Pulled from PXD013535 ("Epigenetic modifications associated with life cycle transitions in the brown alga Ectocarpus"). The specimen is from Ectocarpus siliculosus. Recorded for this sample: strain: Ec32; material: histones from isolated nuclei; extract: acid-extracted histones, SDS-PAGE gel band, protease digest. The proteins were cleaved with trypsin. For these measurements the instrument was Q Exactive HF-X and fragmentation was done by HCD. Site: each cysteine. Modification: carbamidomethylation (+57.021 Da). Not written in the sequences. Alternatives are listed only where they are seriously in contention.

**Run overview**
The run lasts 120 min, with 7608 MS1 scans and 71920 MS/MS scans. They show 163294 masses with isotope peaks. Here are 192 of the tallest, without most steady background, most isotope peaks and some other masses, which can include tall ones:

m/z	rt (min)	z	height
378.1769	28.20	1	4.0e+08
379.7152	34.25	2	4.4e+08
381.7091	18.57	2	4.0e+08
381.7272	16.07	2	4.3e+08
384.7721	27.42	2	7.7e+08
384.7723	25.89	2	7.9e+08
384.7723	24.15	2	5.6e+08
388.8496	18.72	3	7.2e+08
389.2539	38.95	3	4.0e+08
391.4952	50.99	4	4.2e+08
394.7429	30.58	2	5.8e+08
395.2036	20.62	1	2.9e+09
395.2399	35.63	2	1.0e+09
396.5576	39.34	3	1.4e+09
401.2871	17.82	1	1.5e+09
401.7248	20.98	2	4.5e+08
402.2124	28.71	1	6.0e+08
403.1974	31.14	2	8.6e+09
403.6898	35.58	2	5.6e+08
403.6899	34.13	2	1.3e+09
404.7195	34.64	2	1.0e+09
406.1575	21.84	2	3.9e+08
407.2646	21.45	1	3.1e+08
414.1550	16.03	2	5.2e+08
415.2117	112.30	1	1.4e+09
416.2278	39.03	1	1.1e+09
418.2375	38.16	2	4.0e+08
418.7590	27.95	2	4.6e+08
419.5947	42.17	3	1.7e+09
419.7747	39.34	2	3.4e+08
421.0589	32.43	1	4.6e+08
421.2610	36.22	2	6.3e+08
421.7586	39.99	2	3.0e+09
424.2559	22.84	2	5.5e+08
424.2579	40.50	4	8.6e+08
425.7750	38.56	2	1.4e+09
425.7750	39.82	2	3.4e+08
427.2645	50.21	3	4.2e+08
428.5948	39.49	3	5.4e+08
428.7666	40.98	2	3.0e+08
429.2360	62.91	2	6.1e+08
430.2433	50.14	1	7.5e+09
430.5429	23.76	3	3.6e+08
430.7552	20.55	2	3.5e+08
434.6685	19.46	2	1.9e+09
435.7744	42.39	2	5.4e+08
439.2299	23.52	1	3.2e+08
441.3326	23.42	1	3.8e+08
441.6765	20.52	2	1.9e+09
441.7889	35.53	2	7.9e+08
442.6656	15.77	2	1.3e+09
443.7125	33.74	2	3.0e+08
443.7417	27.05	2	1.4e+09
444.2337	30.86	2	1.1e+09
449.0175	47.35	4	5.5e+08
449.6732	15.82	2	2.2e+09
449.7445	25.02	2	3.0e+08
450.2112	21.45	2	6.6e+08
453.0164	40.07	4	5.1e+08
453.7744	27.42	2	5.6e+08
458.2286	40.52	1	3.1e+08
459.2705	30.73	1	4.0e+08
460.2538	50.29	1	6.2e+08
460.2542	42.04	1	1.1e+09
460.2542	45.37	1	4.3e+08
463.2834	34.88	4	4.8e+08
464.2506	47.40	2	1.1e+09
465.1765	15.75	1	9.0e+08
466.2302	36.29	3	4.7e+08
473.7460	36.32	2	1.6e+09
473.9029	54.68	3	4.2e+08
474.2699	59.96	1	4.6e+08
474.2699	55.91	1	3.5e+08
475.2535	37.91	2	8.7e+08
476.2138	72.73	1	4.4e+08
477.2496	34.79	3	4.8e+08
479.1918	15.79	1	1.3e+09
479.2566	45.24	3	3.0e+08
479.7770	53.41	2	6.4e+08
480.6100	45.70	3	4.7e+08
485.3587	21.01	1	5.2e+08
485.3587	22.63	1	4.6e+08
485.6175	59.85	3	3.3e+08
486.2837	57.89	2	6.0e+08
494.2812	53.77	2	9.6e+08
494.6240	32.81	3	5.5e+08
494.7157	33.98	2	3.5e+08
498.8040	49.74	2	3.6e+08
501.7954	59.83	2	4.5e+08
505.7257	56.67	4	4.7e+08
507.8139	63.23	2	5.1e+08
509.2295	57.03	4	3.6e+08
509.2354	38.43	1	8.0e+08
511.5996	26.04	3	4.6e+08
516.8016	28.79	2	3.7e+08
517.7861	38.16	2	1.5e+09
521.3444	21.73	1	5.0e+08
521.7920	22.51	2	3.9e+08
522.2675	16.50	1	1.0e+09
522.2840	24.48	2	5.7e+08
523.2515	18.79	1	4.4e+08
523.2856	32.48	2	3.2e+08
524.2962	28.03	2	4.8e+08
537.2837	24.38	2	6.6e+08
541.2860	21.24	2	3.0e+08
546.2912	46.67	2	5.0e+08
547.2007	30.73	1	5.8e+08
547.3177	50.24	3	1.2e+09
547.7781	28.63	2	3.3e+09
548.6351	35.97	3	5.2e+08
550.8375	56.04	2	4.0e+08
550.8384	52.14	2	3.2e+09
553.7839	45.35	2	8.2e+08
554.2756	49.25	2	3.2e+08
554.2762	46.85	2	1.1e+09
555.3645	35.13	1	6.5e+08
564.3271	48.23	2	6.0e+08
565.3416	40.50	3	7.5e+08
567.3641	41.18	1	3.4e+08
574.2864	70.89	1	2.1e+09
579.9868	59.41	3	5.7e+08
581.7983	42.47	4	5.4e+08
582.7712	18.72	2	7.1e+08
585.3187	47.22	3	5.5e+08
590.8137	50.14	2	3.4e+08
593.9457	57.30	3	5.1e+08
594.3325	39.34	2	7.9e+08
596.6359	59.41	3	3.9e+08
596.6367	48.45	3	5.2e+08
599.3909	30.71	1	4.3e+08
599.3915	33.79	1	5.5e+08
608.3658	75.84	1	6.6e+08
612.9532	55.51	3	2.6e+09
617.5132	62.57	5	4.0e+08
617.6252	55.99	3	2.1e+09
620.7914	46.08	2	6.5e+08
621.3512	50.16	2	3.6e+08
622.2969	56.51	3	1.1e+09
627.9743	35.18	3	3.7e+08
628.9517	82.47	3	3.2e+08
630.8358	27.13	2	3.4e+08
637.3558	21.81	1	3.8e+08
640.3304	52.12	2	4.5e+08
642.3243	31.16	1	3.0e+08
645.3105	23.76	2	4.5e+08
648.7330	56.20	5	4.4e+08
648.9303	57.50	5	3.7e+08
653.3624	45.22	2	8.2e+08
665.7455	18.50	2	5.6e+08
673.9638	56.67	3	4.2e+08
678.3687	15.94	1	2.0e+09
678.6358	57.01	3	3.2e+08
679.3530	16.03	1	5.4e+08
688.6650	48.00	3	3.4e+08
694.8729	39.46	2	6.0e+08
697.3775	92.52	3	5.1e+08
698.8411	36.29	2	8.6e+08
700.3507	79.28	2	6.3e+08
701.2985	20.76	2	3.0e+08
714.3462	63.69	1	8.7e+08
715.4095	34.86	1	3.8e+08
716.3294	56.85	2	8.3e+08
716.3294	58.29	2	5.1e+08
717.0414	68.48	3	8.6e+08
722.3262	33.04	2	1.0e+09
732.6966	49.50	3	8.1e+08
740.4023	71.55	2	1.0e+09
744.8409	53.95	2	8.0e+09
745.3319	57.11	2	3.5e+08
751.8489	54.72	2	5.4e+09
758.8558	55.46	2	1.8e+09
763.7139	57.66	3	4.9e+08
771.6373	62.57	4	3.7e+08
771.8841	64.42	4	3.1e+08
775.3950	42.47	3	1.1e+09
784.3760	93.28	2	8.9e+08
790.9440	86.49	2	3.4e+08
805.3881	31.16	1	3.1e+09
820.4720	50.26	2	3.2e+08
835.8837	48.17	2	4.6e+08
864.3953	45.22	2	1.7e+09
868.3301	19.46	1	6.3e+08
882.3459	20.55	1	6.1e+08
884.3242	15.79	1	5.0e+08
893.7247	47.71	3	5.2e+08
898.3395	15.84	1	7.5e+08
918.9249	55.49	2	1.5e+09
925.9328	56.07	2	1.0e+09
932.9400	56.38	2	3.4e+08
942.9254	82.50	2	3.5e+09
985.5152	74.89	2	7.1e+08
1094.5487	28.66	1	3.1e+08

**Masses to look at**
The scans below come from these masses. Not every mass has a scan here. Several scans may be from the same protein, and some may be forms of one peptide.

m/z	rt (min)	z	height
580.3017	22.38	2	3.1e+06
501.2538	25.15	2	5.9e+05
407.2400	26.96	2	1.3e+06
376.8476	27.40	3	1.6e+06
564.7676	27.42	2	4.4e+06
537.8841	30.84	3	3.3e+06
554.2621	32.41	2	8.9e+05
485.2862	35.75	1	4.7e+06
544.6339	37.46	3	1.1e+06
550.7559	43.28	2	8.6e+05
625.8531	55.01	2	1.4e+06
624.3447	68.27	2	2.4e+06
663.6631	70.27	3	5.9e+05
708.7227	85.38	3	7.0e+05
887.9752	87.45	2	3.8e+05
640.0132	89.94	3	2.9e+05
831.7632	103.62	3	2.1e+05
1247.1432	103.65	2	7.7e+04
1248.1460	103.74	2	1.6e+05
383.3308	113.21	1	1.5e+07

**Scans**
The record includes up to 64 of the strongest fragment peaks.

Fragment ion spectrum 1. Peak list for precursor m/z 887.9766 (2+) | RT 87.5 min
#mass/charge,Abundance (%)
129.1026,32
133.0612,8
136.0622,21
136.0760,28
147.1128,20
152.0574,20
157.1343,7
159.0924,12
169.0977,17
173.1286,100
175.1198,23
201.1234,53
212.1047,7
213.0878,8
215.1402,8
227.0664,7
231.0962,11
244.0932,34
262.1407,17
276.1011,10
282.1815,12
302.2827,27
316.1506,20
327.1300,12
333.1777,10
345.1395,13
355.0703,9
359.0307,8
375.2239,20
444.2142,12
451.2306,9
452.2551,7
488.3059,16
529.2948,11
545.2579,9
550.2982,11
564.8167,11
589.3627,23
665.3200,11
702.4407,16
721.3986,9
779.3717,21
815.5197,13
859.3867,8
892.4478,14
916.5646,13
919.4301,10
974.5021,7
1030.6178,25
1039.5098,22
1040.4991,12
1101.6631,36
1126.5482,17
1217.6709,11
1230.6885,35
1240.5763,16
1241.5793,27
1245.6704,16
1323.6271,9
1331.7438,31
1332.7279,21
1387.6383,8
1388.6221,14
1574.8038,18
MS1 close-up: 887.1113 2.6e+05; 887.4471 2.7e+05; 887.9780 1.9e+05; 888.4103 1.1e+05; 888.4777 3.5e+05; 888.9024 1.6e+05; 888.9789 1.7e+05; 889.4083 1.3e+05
Match: TVDQTEANTLLTLLDK
Assignment confidence: 0.99
Source protein: cytochrome-c oxidase (cox2, E6ZES9)
Assignments: 147.1128 y1, 262.1407 y2, 375.2239 y3, 488.3059 y4, 589.3627 y5, 702.4407 y6, 815.5197 y7, 916.5646 y8, 1030.6178 y9, 1101.6631 y10, 1230.6885 y11, 1331.7438 y12, 1574.8038 y14, 201.1234 b2, 316.1506 b3, 444.2142 b4, 545.2579 b5, 859.3867 b8, 129.1026 y1-H2O, 721.3986 y13-H2O^2, 173.1286 a2, 213.0878 int(TE-H2O), 215.1402 int(TL), 231.0962 int(TE), 244.0932 int(DQ), 327.1300 int(DQT-H2O), 345.1395 int(DQT)

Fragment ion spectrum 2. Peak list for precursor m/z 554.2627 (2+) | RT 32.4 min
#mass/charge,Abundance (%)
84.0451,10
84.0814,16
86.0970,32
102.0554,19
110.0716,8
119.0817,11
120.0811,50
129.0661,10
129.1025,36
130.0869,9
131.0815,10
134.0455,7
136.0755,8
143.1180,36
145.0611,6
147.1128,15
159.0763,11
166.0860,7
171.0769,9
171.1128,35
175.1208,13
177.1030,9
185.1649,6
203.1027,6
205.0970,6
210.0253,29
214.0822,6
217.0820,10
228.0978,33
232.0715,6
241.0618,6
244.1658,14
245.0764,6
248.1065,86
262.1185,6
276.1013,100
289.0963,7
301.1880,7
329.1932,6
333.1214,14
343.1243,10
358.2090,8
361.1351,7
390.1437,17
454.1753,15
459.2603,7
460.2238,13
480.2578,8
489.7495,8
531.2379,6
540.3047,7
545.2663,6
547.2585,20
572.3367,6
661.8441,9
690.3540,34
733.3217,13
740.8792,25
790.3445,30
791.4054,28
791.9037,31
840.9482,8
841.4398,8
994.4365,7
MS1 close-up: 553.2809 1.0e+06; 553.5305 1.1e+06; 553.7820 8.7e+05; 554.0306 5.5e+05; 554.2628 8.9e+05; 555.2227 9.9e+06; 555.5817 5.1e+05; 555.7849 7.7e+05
Match: LGFGGESGGGGGR
Assignment confidence: 0.99
Source protein: Uncharacterized protein (Esi_0777_0001, D7G6N2)
Assignments: 175.1208 y1, 460.2238 y6, 547.2585 y7, 733.3217 y9, 790.3445 y10, 994.4365 y12, 171.1128 b2, 143.1180 a2, 262.1185 int(GFG), 84.0451 Imm-E-H2O, 86.0970 Imm-L/I, 102.0554 Imm-E, 120.0811 Imm-F

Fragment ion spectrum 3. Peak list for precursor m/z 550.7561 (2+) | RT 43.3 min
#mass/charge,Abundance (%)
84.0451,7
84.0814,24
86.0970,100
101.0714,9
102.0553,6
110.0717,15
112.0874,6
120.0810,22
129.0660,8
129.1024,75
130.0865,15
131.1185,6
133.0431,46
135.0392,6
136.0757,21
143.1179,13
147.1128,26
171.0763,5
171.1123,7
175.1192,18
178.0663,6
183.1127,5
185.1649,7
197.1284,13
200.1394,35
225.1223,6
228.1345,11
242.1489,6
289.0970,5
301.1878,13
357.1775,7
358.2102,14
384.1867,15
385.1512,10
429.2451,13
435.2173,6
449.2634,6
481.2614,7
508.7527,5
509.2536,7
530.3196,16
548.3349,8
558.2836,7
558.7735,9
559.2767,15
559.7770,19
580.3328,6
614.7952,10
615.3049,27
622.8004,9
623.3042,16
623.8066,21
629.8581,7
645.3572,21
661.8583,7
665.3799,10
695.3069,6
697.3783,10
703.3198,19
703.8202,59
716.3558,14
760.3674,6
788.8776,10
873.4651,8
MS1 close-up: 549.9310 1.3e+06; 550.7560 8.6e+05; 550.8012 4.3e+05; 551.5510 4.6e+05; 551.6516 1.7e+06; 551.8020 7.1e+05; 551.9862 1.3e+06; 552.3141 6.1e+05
Match: [Gln->pyro-Glu]-QLCTGEAGPGK
Assignment confidence: 0.99
Source protein: Peptidyl-prolyl cis-trans isomerase (Esi_0079_0074, D7G6P5)
Assignments: 147.1128 y1, 301.1878 y3, 358.2102 y4, 429.2451 y5, 558.2836 y6, 615.3049 y7, 716.3558 y8, 225.1223 b2, 385.1512 b3, 129.1024 y1-H2O, 130.0865 y1-NH3, 84.0451 a1, 197.1284 a2, 84.0814 Imm-K-NH3, 86.0970 Imm-L/I, 101.0714 Imm-Q, 102.0553 Imm-E, 133.0431 Imm-C(cam)

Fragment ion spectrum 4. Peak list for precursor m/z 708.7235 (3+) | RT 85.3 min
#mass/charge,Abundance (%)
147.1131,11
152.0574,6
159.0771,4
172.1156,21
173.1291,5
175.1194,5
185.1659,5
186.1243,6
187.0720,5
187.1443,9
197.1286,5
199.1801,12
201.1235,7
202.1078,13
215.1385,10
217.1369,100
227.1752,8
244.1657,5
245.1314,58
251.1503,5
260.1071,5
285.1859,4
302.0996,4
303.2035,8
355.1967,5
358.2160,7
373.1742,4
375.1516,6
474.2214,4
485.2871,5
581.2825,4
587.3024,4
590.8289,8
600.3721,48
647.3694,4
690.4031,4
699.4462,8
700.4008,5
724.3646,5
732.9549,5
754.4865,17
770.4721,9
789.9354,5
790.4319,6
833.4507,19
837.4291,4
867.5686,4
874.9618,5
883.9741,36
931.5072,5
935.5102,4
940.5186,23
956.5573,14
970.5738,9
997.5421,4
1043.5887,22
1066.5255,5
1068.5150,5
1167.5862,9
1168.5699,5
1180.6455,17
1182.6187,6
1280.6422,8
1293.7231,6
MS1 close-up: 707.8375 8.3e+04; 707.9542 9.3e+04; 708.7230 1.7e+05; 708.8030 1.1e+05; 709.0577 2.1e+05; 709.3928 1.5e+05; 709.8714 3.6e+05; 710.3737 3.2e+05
Match: MLITSADVLHSWAVPSLGVK
Assignment confidence: 0.99
Source protein: cytochrome-c oxidase (cox2, E6ZES9)
Assignments: 147.1131 y1, 303.2035 y3, 600.3721 y6, 699.4462 y7, 770.4721 y8, 956.5573 y9, 1043.5887 y10, 1180.6455 y11, 590.8289 y11^2, 1293.7231 y12, 647.3694 y12^2, 789.9354 y15^2, 833.4507 y16^2, 883.9741 y17^2, 940.5186 y18^2, 245.1314 b2, 358.2160 b3, 874.9618 y17-H2O^2, 931.5072 y18-H2O^2, 217.1369 a2, 159.0771 int(SA), 173.1291 int(SL-CO), 187.0720 int(AD), 187.1443 int(IT-CO), 197.1286 int(VP), 199.1801 int(LI-CO), 201.1235 int(SL), 215.1385 int(IT), 227.1752 int(LI), 251.1503 int(LH), 355.1967 int(AVPS), 373.1742 int(SADV), 375.1516 int(TSAD), 790.4319 y15^2 isotope

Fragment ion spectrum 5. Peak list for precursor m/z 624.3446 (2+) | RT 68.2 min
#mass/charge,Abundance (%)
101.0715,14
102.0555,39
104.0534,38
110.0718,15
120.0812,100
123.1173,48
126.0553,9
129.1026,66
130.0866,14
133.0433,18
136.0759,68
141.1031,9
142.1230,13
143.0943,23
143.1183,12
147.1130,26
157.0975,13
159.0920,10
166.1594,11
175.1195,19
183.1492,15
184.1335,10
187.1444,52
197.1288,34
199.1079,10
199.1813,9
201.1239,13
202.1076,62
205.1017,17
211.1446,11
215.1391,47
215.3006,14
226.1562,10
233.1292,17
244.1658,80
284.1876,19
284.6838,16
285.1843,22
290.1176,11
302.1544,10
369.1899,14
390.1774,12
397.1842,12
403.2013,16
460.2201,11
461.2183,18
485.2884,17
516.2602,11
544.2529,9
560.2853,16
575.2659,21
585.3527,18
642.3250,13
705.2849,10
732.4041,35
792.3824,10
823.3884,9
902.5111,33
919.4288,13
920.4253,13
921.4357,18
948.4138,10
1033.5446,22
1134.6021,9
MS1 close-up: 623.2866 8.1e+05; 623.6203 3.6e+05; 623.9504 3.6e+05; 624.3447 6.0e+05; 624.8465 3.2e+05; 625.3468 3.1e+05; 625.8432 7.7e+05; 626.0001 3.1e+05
Match: ITMGLFGNAVPK
Assignment confidence: 0.99
Source protein: Peptidyl-prolyl cis-trans isomerase (Esi_0079_0074, D7G6P5)
Assignments: 147.1130 y1, 244.1658 y2, 732.4041 y7, 902.5111 y9, 1033.5446 y10, 1134.6021 y11, 215.1391 b2, 403.2013 b4, 129.1026 y1-H2O, 130.0866 y1-NH3, 226.1562 y2-H2O, 197.1288 b2-H2O, 187.1444 a2, 290.1176 int(TMG), 302.1544 int(MGL), 390.1774 int(FGNA), 104.0534 Imm-M, 120.0812 Imm-F

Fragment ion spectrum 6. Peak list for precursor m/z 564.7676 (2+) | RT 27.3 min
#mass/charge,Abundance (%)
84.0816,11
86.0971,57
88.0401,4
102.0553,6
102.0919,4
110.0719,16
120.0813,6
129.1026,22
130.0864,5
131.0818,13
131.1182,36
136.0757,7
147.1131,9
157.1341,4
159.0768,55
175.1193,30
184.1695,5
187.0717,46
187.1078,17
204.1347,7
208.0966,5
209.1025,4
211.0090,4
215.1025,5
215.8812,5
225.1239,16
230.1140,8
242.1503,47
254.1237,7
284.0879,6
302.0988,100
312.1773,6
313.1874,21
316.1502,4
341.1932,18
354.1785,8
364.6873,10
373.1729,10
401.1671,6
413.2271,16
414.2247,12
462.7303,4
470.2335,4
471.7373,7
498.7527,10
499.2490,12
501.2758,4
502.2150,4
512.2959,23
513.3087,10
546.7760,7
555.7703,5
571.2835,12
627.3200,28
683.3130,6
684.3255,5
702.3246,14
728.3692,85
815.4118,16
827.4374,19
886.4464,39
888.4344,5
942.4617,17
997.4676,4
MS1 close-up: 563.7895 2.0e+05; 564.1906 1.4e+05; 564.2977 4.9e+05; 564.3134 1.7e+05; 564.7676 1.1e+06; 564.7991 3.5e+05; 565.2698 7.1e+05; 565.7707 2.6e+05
Match: DADVTDVTHR
Assignment confidence: 0.99
Source protein: Peptidyl-prolyl cis-trans isomerase (Esi_0079_0074, D7G6P5)
Assignments: 175.1193 y1, 312.1773 y2, 413.2271 y3, 512.2959 y4, 627.3200 y5, 728.3692 y6, 364.6873 y6^2, 827.4374 y7, 414.2247 y7^2, 942.4617 y8, 471.7373 y8^2, 187.0717 b2, 302.0988 b3, 401.1671 b4, 502.2150 b5, 462.7303 y8-H2O^2, 284.0879 b3-H2O, 88.0401 a1, 159.0768 a2, 373.1729 a4, 555.7703 p-H2O^2, 187.1078 int(DV-CO), 215.1025 int(DV), 316.1502 int(DVT), 110.0719 Imm-H

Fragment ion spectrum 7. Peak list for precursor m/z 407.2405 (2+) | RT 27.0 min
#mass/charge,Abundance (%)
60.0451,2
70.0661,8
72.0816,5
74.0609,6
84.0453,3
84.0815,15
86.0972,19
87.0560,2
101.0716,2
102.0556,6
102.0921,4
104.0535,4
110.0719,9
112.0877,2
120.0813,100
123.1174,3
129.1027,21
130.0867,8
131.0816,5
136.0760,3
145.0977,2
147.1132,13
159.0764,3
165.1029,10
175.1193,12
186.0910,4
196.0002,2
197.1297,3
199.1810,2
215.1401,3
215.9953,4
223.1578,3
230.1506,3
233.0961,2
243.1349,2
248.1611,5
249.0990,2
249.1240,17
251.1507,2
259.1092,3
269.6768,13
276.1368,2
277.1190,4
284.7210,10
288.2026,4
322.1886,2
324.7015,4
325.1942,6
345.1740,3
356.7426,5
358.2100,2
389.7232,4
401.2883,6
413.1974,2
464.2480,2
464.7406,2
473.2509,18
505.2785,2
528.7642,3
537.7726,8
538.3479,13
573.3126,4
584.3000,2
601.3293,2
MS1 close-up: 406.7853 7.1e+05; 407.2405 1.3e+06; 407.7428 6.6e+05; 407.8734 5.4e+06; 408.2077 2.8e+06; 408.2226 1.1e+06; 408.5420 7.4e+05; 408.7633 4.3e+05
Match: FGAHLLR
Assignment confidence: 0.75
Alternatives: FGALHLR, 0.05; none of these, 0.20
The fragments do not clearly separate these candidates.
Source protein: Uncharacterized protein (Esi_0777_0001, D7G6N2), if the peptide is right
Assignments (top candidate): 175.1193 y1, 288.2026 y2, 401.2883 y3, 538.3479 y4, 269.6768 y4^2, 276.1368 b3, 413.1974 b4, 325.1942 y6-NH3^2, 223.1578 int(HL-CO), 251.1507 int(HL), 322.1886 int(AHL), 86.0972 Imm-L/I, 110.0719 Imm-H, 112.0877 Imm-R-NH3, 120.0813 Imm-F

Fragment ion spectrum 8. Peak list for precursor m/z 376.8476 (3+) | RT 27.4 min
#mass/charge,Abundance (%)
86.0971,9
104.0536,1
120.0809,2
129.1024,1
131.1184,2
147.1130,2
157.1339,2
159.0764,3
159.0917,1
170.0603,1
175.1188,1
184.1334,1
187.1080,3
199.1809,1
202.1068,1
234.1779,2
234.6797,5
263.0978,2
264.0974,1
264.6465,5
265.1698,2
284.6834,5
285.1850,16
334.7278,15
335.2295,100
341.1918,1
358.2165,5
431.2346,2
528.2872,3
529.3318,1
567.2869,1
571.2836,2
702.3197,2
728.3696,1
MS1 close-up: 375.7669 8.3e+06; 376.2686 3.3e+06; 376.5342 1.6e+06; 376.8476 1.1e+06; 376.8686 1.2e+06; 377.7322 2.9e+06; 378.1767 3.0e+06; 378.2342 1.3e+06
Match: DADVTDVTHR
Assignment confidence: 0.40
Alternatives: none of these, 0.60
Source protein: Peptidyl-prolyl cis-trans isomerase (Esi_0079_0074, D7G6P5), if the peptide is right
Assignments: 175.1188 y1, 728.3696 y6, 159.0764 a2

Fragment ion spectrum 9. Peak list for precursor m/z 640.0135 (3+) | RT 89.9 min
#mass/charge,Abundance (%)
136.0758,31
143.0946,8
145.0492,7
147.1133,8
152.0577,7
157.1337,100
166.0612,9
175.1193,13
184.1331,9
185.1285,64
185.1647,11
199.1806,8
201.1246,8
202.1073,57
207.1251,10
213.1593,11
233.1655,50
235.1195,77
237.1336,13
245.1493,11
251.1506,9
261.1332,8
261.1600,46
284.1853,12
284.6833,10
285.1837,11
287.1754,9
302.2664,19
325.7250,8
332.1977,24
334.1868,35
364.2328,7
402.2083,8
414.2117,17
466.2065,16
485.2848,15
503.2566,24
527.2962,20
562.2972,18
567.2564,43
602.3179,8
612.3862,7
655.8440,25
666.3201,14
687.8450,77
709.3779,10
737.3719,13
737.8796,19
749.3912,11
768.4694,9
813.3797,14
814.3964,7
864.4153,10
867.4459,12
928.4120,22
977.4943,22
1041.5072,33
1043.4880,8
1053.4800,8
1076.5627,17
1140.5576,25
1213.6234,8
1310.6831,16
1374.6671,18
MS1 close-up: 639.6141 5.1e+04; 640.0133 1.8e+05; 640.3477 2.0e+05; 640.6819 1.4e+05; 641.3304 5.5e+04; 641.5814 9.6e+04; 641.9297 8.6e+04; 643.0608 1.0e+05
Match: ALFIVPHVLDFVTSM[Oxidation]GR
Assignment confidence: 0.99
Source protein: Peptidase M1 leukotriene A4 hydrolase/aminopeptidase C-terminal domain-containing protein (Esi_0143_0027, D7FKC4)
Assignments: 175.1193 y1, 466.2065 y4, 567.2564 y5, 666.3201 y6, 813.3797 y7, 928.4120 y8, 1041.5072 y9, 1140.5576 y10, 1374.6671 y12, 687.8450 y12^2, 737.3719 y13^2, 867.4459 y15^2, 185.1285 b2, 332.1977 b3, 402.2083 y4-CH4SO, 503.2566 y5-CH4SO, 749.3912 y7-CH4SO, 864.4153 y8-CH4SO, 977.4943 y9-CH4SO, 1076.5627 y10-CH4SO, 1213.6234 y11-CH4SO, 1310.6831 y12-CH4SO, 655.8440 y12-CH4SO^2, 157.1337 a2, 334.1868 int(VPH), 562.2972 int(PHVLD), 737.8796 y13^2 isotope

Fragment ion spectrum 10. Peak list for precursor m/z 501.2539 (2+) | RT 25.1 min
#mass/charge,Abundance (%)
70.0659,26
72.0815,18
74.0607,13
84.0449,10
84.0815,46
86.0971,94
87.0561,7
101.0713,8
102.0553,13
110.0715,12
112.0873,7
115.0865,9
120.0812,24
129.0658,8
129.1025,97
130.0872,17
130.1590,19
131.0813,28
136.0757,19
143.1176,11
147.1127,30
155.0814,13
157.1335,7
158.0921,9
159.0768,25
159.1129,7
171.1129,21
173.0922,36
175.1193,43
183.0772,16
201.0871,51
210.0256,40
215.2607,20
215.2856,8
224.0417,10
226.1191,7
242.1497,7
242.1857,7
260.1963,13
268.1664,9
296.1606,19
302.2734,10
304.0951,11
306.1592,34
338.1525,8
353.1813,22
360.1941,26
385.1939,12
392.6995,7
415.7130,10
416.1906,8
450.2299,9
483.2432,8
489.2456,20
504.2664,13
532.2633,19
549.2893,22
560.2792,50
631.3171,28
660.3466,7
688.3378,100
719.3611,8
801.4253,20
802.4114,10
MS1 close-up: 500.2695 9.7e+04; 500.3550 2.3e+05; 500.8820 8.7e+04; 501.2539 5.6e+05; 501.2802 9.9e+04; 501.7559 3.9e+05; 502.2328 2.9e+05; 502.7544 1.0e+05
Match: EALGAAENAR
Assignment confidence: 0.99
Source protein: GRIP domain-containing protein (Esi_0201_0035, D8LI32)
Assignments: 175.1193 y1, 489.2456 y4, 560.2792 y5, 631.3171 y6, 688.3378 y7, 801.4253 y8, 201.0871 b2, 158.0921 y1-NH3, 392.6995 y8-NH3^2, 183.0772 b2-H2O, 296.1606 b3-H2O, 353.1813 b4-H2O, 102.0553 a1, 173.0922 a2, 101.0713 int(GA-CO), 129.0658 int(GA), 143.1176 int(LG-CO), 171.1129 int(LG), 242.1497 int(ALG), 84.0449 Imm-E-H2O, 86.0971 Imm-L/I, 87.0561 Imm-N, 112.0873 Imm-R-NH3

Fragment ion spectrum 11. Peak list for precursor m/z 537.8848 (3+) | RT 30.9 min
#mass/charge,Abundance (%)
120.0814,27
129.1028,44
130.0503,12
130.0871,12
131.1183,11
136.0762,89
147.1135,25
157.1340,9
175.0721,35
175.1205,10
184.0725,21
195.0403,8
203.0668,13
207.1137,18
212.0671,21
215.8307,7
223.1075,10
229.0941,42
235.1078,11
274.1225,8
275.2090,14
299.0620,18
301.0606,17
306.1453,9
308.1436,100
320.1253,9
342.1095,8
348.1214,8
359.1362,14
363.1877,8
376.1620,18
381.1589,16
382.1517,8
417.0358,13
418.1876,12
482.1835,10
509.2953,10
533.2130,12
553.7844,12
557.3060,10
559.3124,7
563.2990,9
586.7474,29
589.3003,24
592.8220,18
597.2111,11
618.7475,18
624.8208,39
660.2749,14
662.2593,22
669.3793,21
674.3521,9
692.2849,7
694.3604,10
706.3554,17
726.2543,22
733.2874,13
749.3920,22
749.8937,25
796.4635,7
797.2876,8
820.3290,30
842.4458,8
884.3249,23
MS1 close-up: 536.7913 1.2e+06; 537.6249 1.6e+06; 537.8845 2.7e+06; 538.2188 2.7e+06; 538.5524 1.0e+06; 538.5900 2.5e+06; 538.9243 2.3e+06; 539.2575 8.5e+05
Match: no confident match

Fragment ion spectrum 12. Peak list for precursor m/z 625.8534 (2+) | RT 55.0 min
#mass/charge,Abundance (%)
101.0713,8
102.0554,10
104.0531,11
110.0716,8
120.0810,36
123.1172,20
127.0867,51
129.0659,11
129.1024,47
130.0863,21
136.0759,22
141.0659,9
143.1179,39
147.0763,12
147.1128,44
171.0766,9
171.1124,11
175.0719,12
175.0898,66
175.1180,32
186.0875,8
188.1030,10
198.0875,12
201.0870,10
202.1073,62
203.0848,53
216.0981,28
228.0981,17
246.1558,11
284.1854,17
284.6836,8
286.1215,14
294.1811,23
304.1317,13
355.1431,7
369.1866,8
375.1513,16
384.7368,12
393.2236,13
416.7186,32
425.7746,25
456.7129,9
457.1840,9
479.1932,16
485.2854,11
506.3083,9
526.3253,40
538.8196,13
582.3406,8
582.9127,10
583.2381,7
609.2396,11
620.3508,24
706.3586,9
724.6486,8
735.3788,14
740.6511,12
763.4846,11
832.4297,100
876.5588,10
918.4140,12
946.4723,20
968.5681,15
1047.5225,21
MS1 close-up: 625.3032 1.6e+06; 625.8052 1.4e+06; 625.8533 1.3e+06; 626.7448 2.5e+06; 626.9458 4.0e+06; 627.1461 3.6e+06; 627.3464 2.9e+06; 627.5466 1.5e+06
Match: SSAEIKDILFK
Assignment confidence: 0.99
Source protein: cytochrome-c oxidase (cox2, E6ZES9)
Assignments: 147.1128 y1, 294.1811 y2, 763.4846 y6, 876.5588 y7, 538.8196 y9^2, 582.3406 y10^2, 175.0719 b2, 375.1513 b4, 129.1024 y1-H2O, 130.0863 y1-NH3, 228.0981 b3-H2O, 147.0763 a2, 102.0554 Imm-E, 120.0810 Imm-F
Probably co-isolated: AMTNPDNLFAR, charge 2, m/z 625.30; its peaks: 175.1180 y1, 203.0848 b2, 246.1558 y2, 304.1317 b3, 393.2236 y3, 506.3083 y4, 620.3508 y5, 735.3788 y6, 832.4297 y7, 946.4723 y8, 1047.5225 y9

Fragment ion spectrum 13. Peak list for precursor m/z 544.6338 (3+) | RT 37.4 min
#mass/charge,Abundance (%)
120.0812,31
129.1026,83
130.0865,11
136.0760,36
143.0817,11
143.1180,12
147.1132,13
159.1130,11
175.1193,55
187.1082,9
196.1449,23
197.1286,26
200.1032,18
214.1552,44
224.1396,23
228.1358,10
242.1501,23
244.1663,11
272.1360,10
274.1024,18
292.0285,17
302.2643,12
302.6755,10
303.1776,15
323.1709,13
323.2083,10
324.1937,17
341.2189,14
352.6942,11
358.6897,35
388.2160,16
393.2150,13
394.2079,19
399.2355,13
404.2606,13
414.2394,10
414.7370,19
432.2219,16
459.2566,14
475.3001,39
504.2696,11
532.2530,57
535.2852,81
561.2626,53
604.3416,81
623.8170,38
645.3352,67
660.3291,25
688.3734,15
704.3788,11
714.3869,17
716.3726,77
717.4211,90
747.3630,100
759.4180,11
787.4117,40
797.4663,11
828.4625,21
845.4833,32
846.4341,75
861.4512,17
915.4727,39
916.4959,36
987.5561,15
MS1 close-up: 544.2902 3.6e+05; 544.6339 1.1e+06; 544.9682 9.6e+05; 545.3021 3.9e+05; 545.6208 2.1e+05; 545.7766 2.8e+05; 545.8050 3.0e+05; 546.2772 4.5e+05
Match: RDPYLAAQLEATKR
Assignment confidence: 0.99
Source protein: Uncharacterized protein (Esi_0777_0001, D7G6N2)
Assignments: 175.1193 y1, 404.2606 y3, 475.3001 y4, 604.3416 y5, 302.6755 y5^2, 717.4211 y6, 845.4833 y7, 987.5561 y9, 272.1360 b2, 532.2530 b4, 645.3352 b5, 323.1709 b5^2, 716.3726 b6, 358.6897 b6^2, 787.4117 b7, 394.2079 b7^2, 915.4727 b8, 828.4625 y7-NH3, 414.2394 y7-H2O^2, 414.7370 y7-NH3^2, 688.3734 a6, 759.4180 a7, 143.0817 int(AA), 200.1032 int(AQ), 214.1552 int(QL-CO), 242.1501 int(QL), 136.0760 Imm-Y

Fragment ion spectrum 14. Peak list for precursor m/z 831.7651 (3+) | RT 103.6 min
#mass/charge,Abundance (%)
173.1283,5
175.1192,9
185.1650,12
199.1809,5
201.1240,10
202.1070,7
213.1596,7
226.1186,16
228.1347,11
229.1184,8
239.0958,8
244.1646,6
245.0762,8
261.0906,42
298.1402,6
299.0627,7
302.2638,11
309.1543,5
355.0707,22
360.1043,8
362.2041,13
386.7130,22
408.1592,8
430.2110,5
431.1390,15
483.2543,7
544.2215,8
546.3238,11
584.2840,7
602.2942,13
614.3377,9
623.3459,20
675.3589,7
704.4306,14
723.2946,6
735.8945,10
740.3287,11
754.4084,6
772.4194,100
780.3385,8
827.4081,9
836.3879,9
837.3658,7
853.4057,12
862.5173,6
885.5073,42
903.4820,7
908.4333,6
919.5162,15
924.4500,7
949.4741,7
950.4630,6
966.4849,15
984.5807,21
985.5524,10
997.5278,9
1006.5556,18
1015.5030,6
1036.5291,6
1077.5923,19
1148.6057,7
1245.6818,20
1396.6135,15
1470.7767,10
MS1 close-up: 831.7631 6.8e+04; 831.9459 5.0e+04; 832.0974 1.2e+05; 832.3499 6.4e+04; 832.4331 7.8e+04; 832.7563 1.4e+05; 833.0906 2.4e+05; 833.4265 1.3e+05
Match: INFDSYLIADEDLVIPEALGTGK
Assignment confidence: 0.99
Source protein: cytochrome-c oxidase (cox2, E6ZES9)
Assignments: 362.2041 y4, 546.3238 y6, 675.3589 y7, 772.4194 y8, 386.7130 y8^2, 885.5073 y9, 984.5807 y10, 228.1347 b2, 740.3287 b6, 853.4057 b7, 966.4849 b8, 1396.6135 b12, 754.4084 y8-H2O, 723.2946 b6-NH3, 836.3879 b7-NH3, 949.4741 b8-NH3, 298.1402 int(PEA), 360.1043 int(DED), 431.1390 int(ADED)

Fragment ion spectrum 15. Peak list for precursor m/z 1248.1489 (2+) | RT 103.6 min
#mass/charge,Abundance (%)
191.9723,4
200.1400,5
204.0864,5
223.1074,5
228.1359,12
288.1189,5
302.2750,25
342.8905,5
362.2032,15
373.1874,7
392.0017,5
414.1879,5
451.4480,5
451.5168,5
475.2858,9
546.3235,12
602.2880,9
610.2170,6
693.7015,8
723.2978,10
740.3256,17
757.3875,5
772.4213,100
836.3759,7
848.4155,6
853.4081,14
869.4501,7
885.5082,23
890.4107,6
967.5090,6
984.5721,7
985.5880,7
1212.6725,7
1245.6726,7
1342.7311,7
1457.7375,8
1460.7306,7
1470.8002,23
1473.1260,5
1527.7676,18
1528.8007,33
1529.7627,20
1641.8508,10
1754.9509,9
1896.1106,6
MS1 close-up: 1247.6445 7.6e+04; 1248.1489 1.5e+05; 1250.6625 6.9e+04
Match: INFDSYLIADEDLVIPEALGTGK at M+2
Assignment confidence: 0.99
Source protein: cytochrome-c oxidase (cox2, E6ZES9)
Assignments: 362.2032 y4, 475.2858 y5, 546.3235 y6, 772.4213 y8, 885.5082 y9, 984.5721 y10, 1212.6725 y12, 1527.7676 y15, 228.1359 b2, 740.3256 b6, 853.4081 b7, 723.2978 b6-NH3, 836.3759 b7-NH3, 200.1400 a2

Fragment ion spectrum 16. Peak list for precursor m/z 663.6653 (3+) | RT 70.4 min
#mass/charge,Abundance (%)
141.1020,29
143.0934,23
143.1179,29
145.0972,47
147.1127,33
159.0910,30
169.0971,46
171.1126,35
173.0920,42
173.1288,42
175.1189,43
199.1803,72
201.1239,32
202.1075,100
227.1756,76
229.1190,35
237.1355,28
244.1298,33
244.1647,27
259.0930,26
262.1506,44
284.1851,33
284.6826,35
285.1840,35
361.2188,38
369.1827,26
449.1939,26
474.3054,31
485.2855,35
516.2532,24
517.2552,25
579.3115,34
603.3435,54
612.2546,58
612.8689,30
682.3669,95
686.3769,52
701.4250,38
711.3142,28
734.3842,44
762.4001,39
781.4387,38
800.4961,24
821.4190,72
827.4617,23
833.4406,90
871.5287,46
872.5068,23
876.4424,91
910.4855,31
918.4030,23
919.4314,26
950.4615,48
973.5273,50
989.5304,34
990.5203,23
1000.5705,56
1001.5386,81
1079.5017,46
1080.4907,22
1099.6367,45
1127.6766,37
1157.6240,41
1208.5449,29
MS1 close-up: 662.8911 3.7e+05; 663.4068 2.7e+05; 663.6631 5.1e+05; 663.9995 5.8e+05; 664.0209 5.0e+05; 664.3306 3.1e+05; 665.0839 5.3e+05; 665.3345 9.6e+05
Match: HVIFGQVEEESMELVSR
Assignment confidence: 0.99
Source protein: Peptidyl-prolyl cis-trans isomerase (Esi_0079_0074, D7G6P5)
Assignments: 175.1189 y1, 262.1506 y2, 361.2188 y3, 474.3054 y4, 603.3435 y5, 734.3842 y6, 821.4190 y7, 950.4615 y8, 1079.5017 y9, 1208.5449 y10, 237.1355 b2, 682.3669 b6, 781.4387 b7, 910.4855 b8

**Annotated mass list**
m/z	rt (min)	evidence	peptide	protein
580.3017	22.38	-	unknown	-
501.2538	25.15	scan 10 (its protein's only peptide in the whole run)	EALGAAENAR	GRIP domain-containing protein (D8LI32) (rests on one peptide)
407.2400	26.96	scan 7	FGAHLLR (uncertain)	Uncharacterized protein (D7G6N2), if the peptide is right
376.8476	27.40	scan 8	DADVTDVTHR (only a guess)	Peptidyl-prolyl cis-trans isomerase (D7G6P5), if the peptide is right
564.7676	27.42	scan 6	DADVTDVTHR	Peptidyl-prolyl cis-trans isomerase (D7G6P5)
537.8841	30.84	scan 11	unknown	-
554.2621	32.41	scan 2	LGFGGESGGGGGR	Uncharacterized protein (D7G6N2)
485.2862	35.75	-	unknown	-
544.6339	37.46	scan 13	RDPYLAAQLEATKR	Uncharacterized protein (D7G6N2)
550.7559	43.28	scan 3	[Gln->pyro-Glu]-QLCTGEAGPGK	Peptidyl-prolyl cis-trans isomerase (D7G6P5)
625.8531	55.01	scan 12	SSAEIKDILFK	cox2
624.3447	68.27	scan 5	ITMGLFGNAVPK	Peptidyl-prolyl cis-trans isomerase (D7G6P5)
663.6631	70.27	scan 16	HVIFGQVEEESMELVSR	Peptidyl-prolyl cis-trans isomerase (D7G6P5)
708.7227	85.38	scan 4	MLITSADVLHSWAVPSLGVK	cox2
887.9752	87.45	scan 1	TVDQTEANTLLTLLDK	cox2
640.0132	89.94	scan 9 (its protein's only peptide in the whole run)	ALFIVPHVLDFVTSM[Oxidation]GR	Peptidase M1 leukotriene A4 hydrolase/aminopeptidase C-terminal domain-containing protein (D7FKC4) (rests on one peptide)
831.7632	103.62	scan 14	INFDSYLIADEDLVIPEALGTGK	cox2
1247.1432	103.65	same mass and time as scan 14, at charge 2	INFDSYLIADEDLVIPEALGTGK	cox2
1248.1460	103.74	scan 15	INFDSYLIADEDLVIPEALGTGK at M+2	cox2
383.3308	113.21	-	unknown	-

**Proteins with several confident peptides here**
- Scans 1, 4, 12, 14 and 15: 4 peptides of cytochrome-c oxidase (cox2, E6ZES9). These scans cover residues 1063-1073, 1100-1115, 1156-1178 and 1202-1221 of its 1279 residues.
- Scans 2 and 13: 2 peptides of Uncharacterized protein (Esi_0777_0001, D7G6N2). These scans cover residues 59-72 and 89-101 of its 337 residues. Scan 7 may belong here too.
- Scans 3, 5, 6 and 16: 4 peptides of Peptidyl-prolyl cis-trans isomerase (Esi_0079_0074, D7G6P5). These scans cover residues 21-30, 45-56, 63-73 and 161-177 of its 201 residues. Scan 8 may belong here too.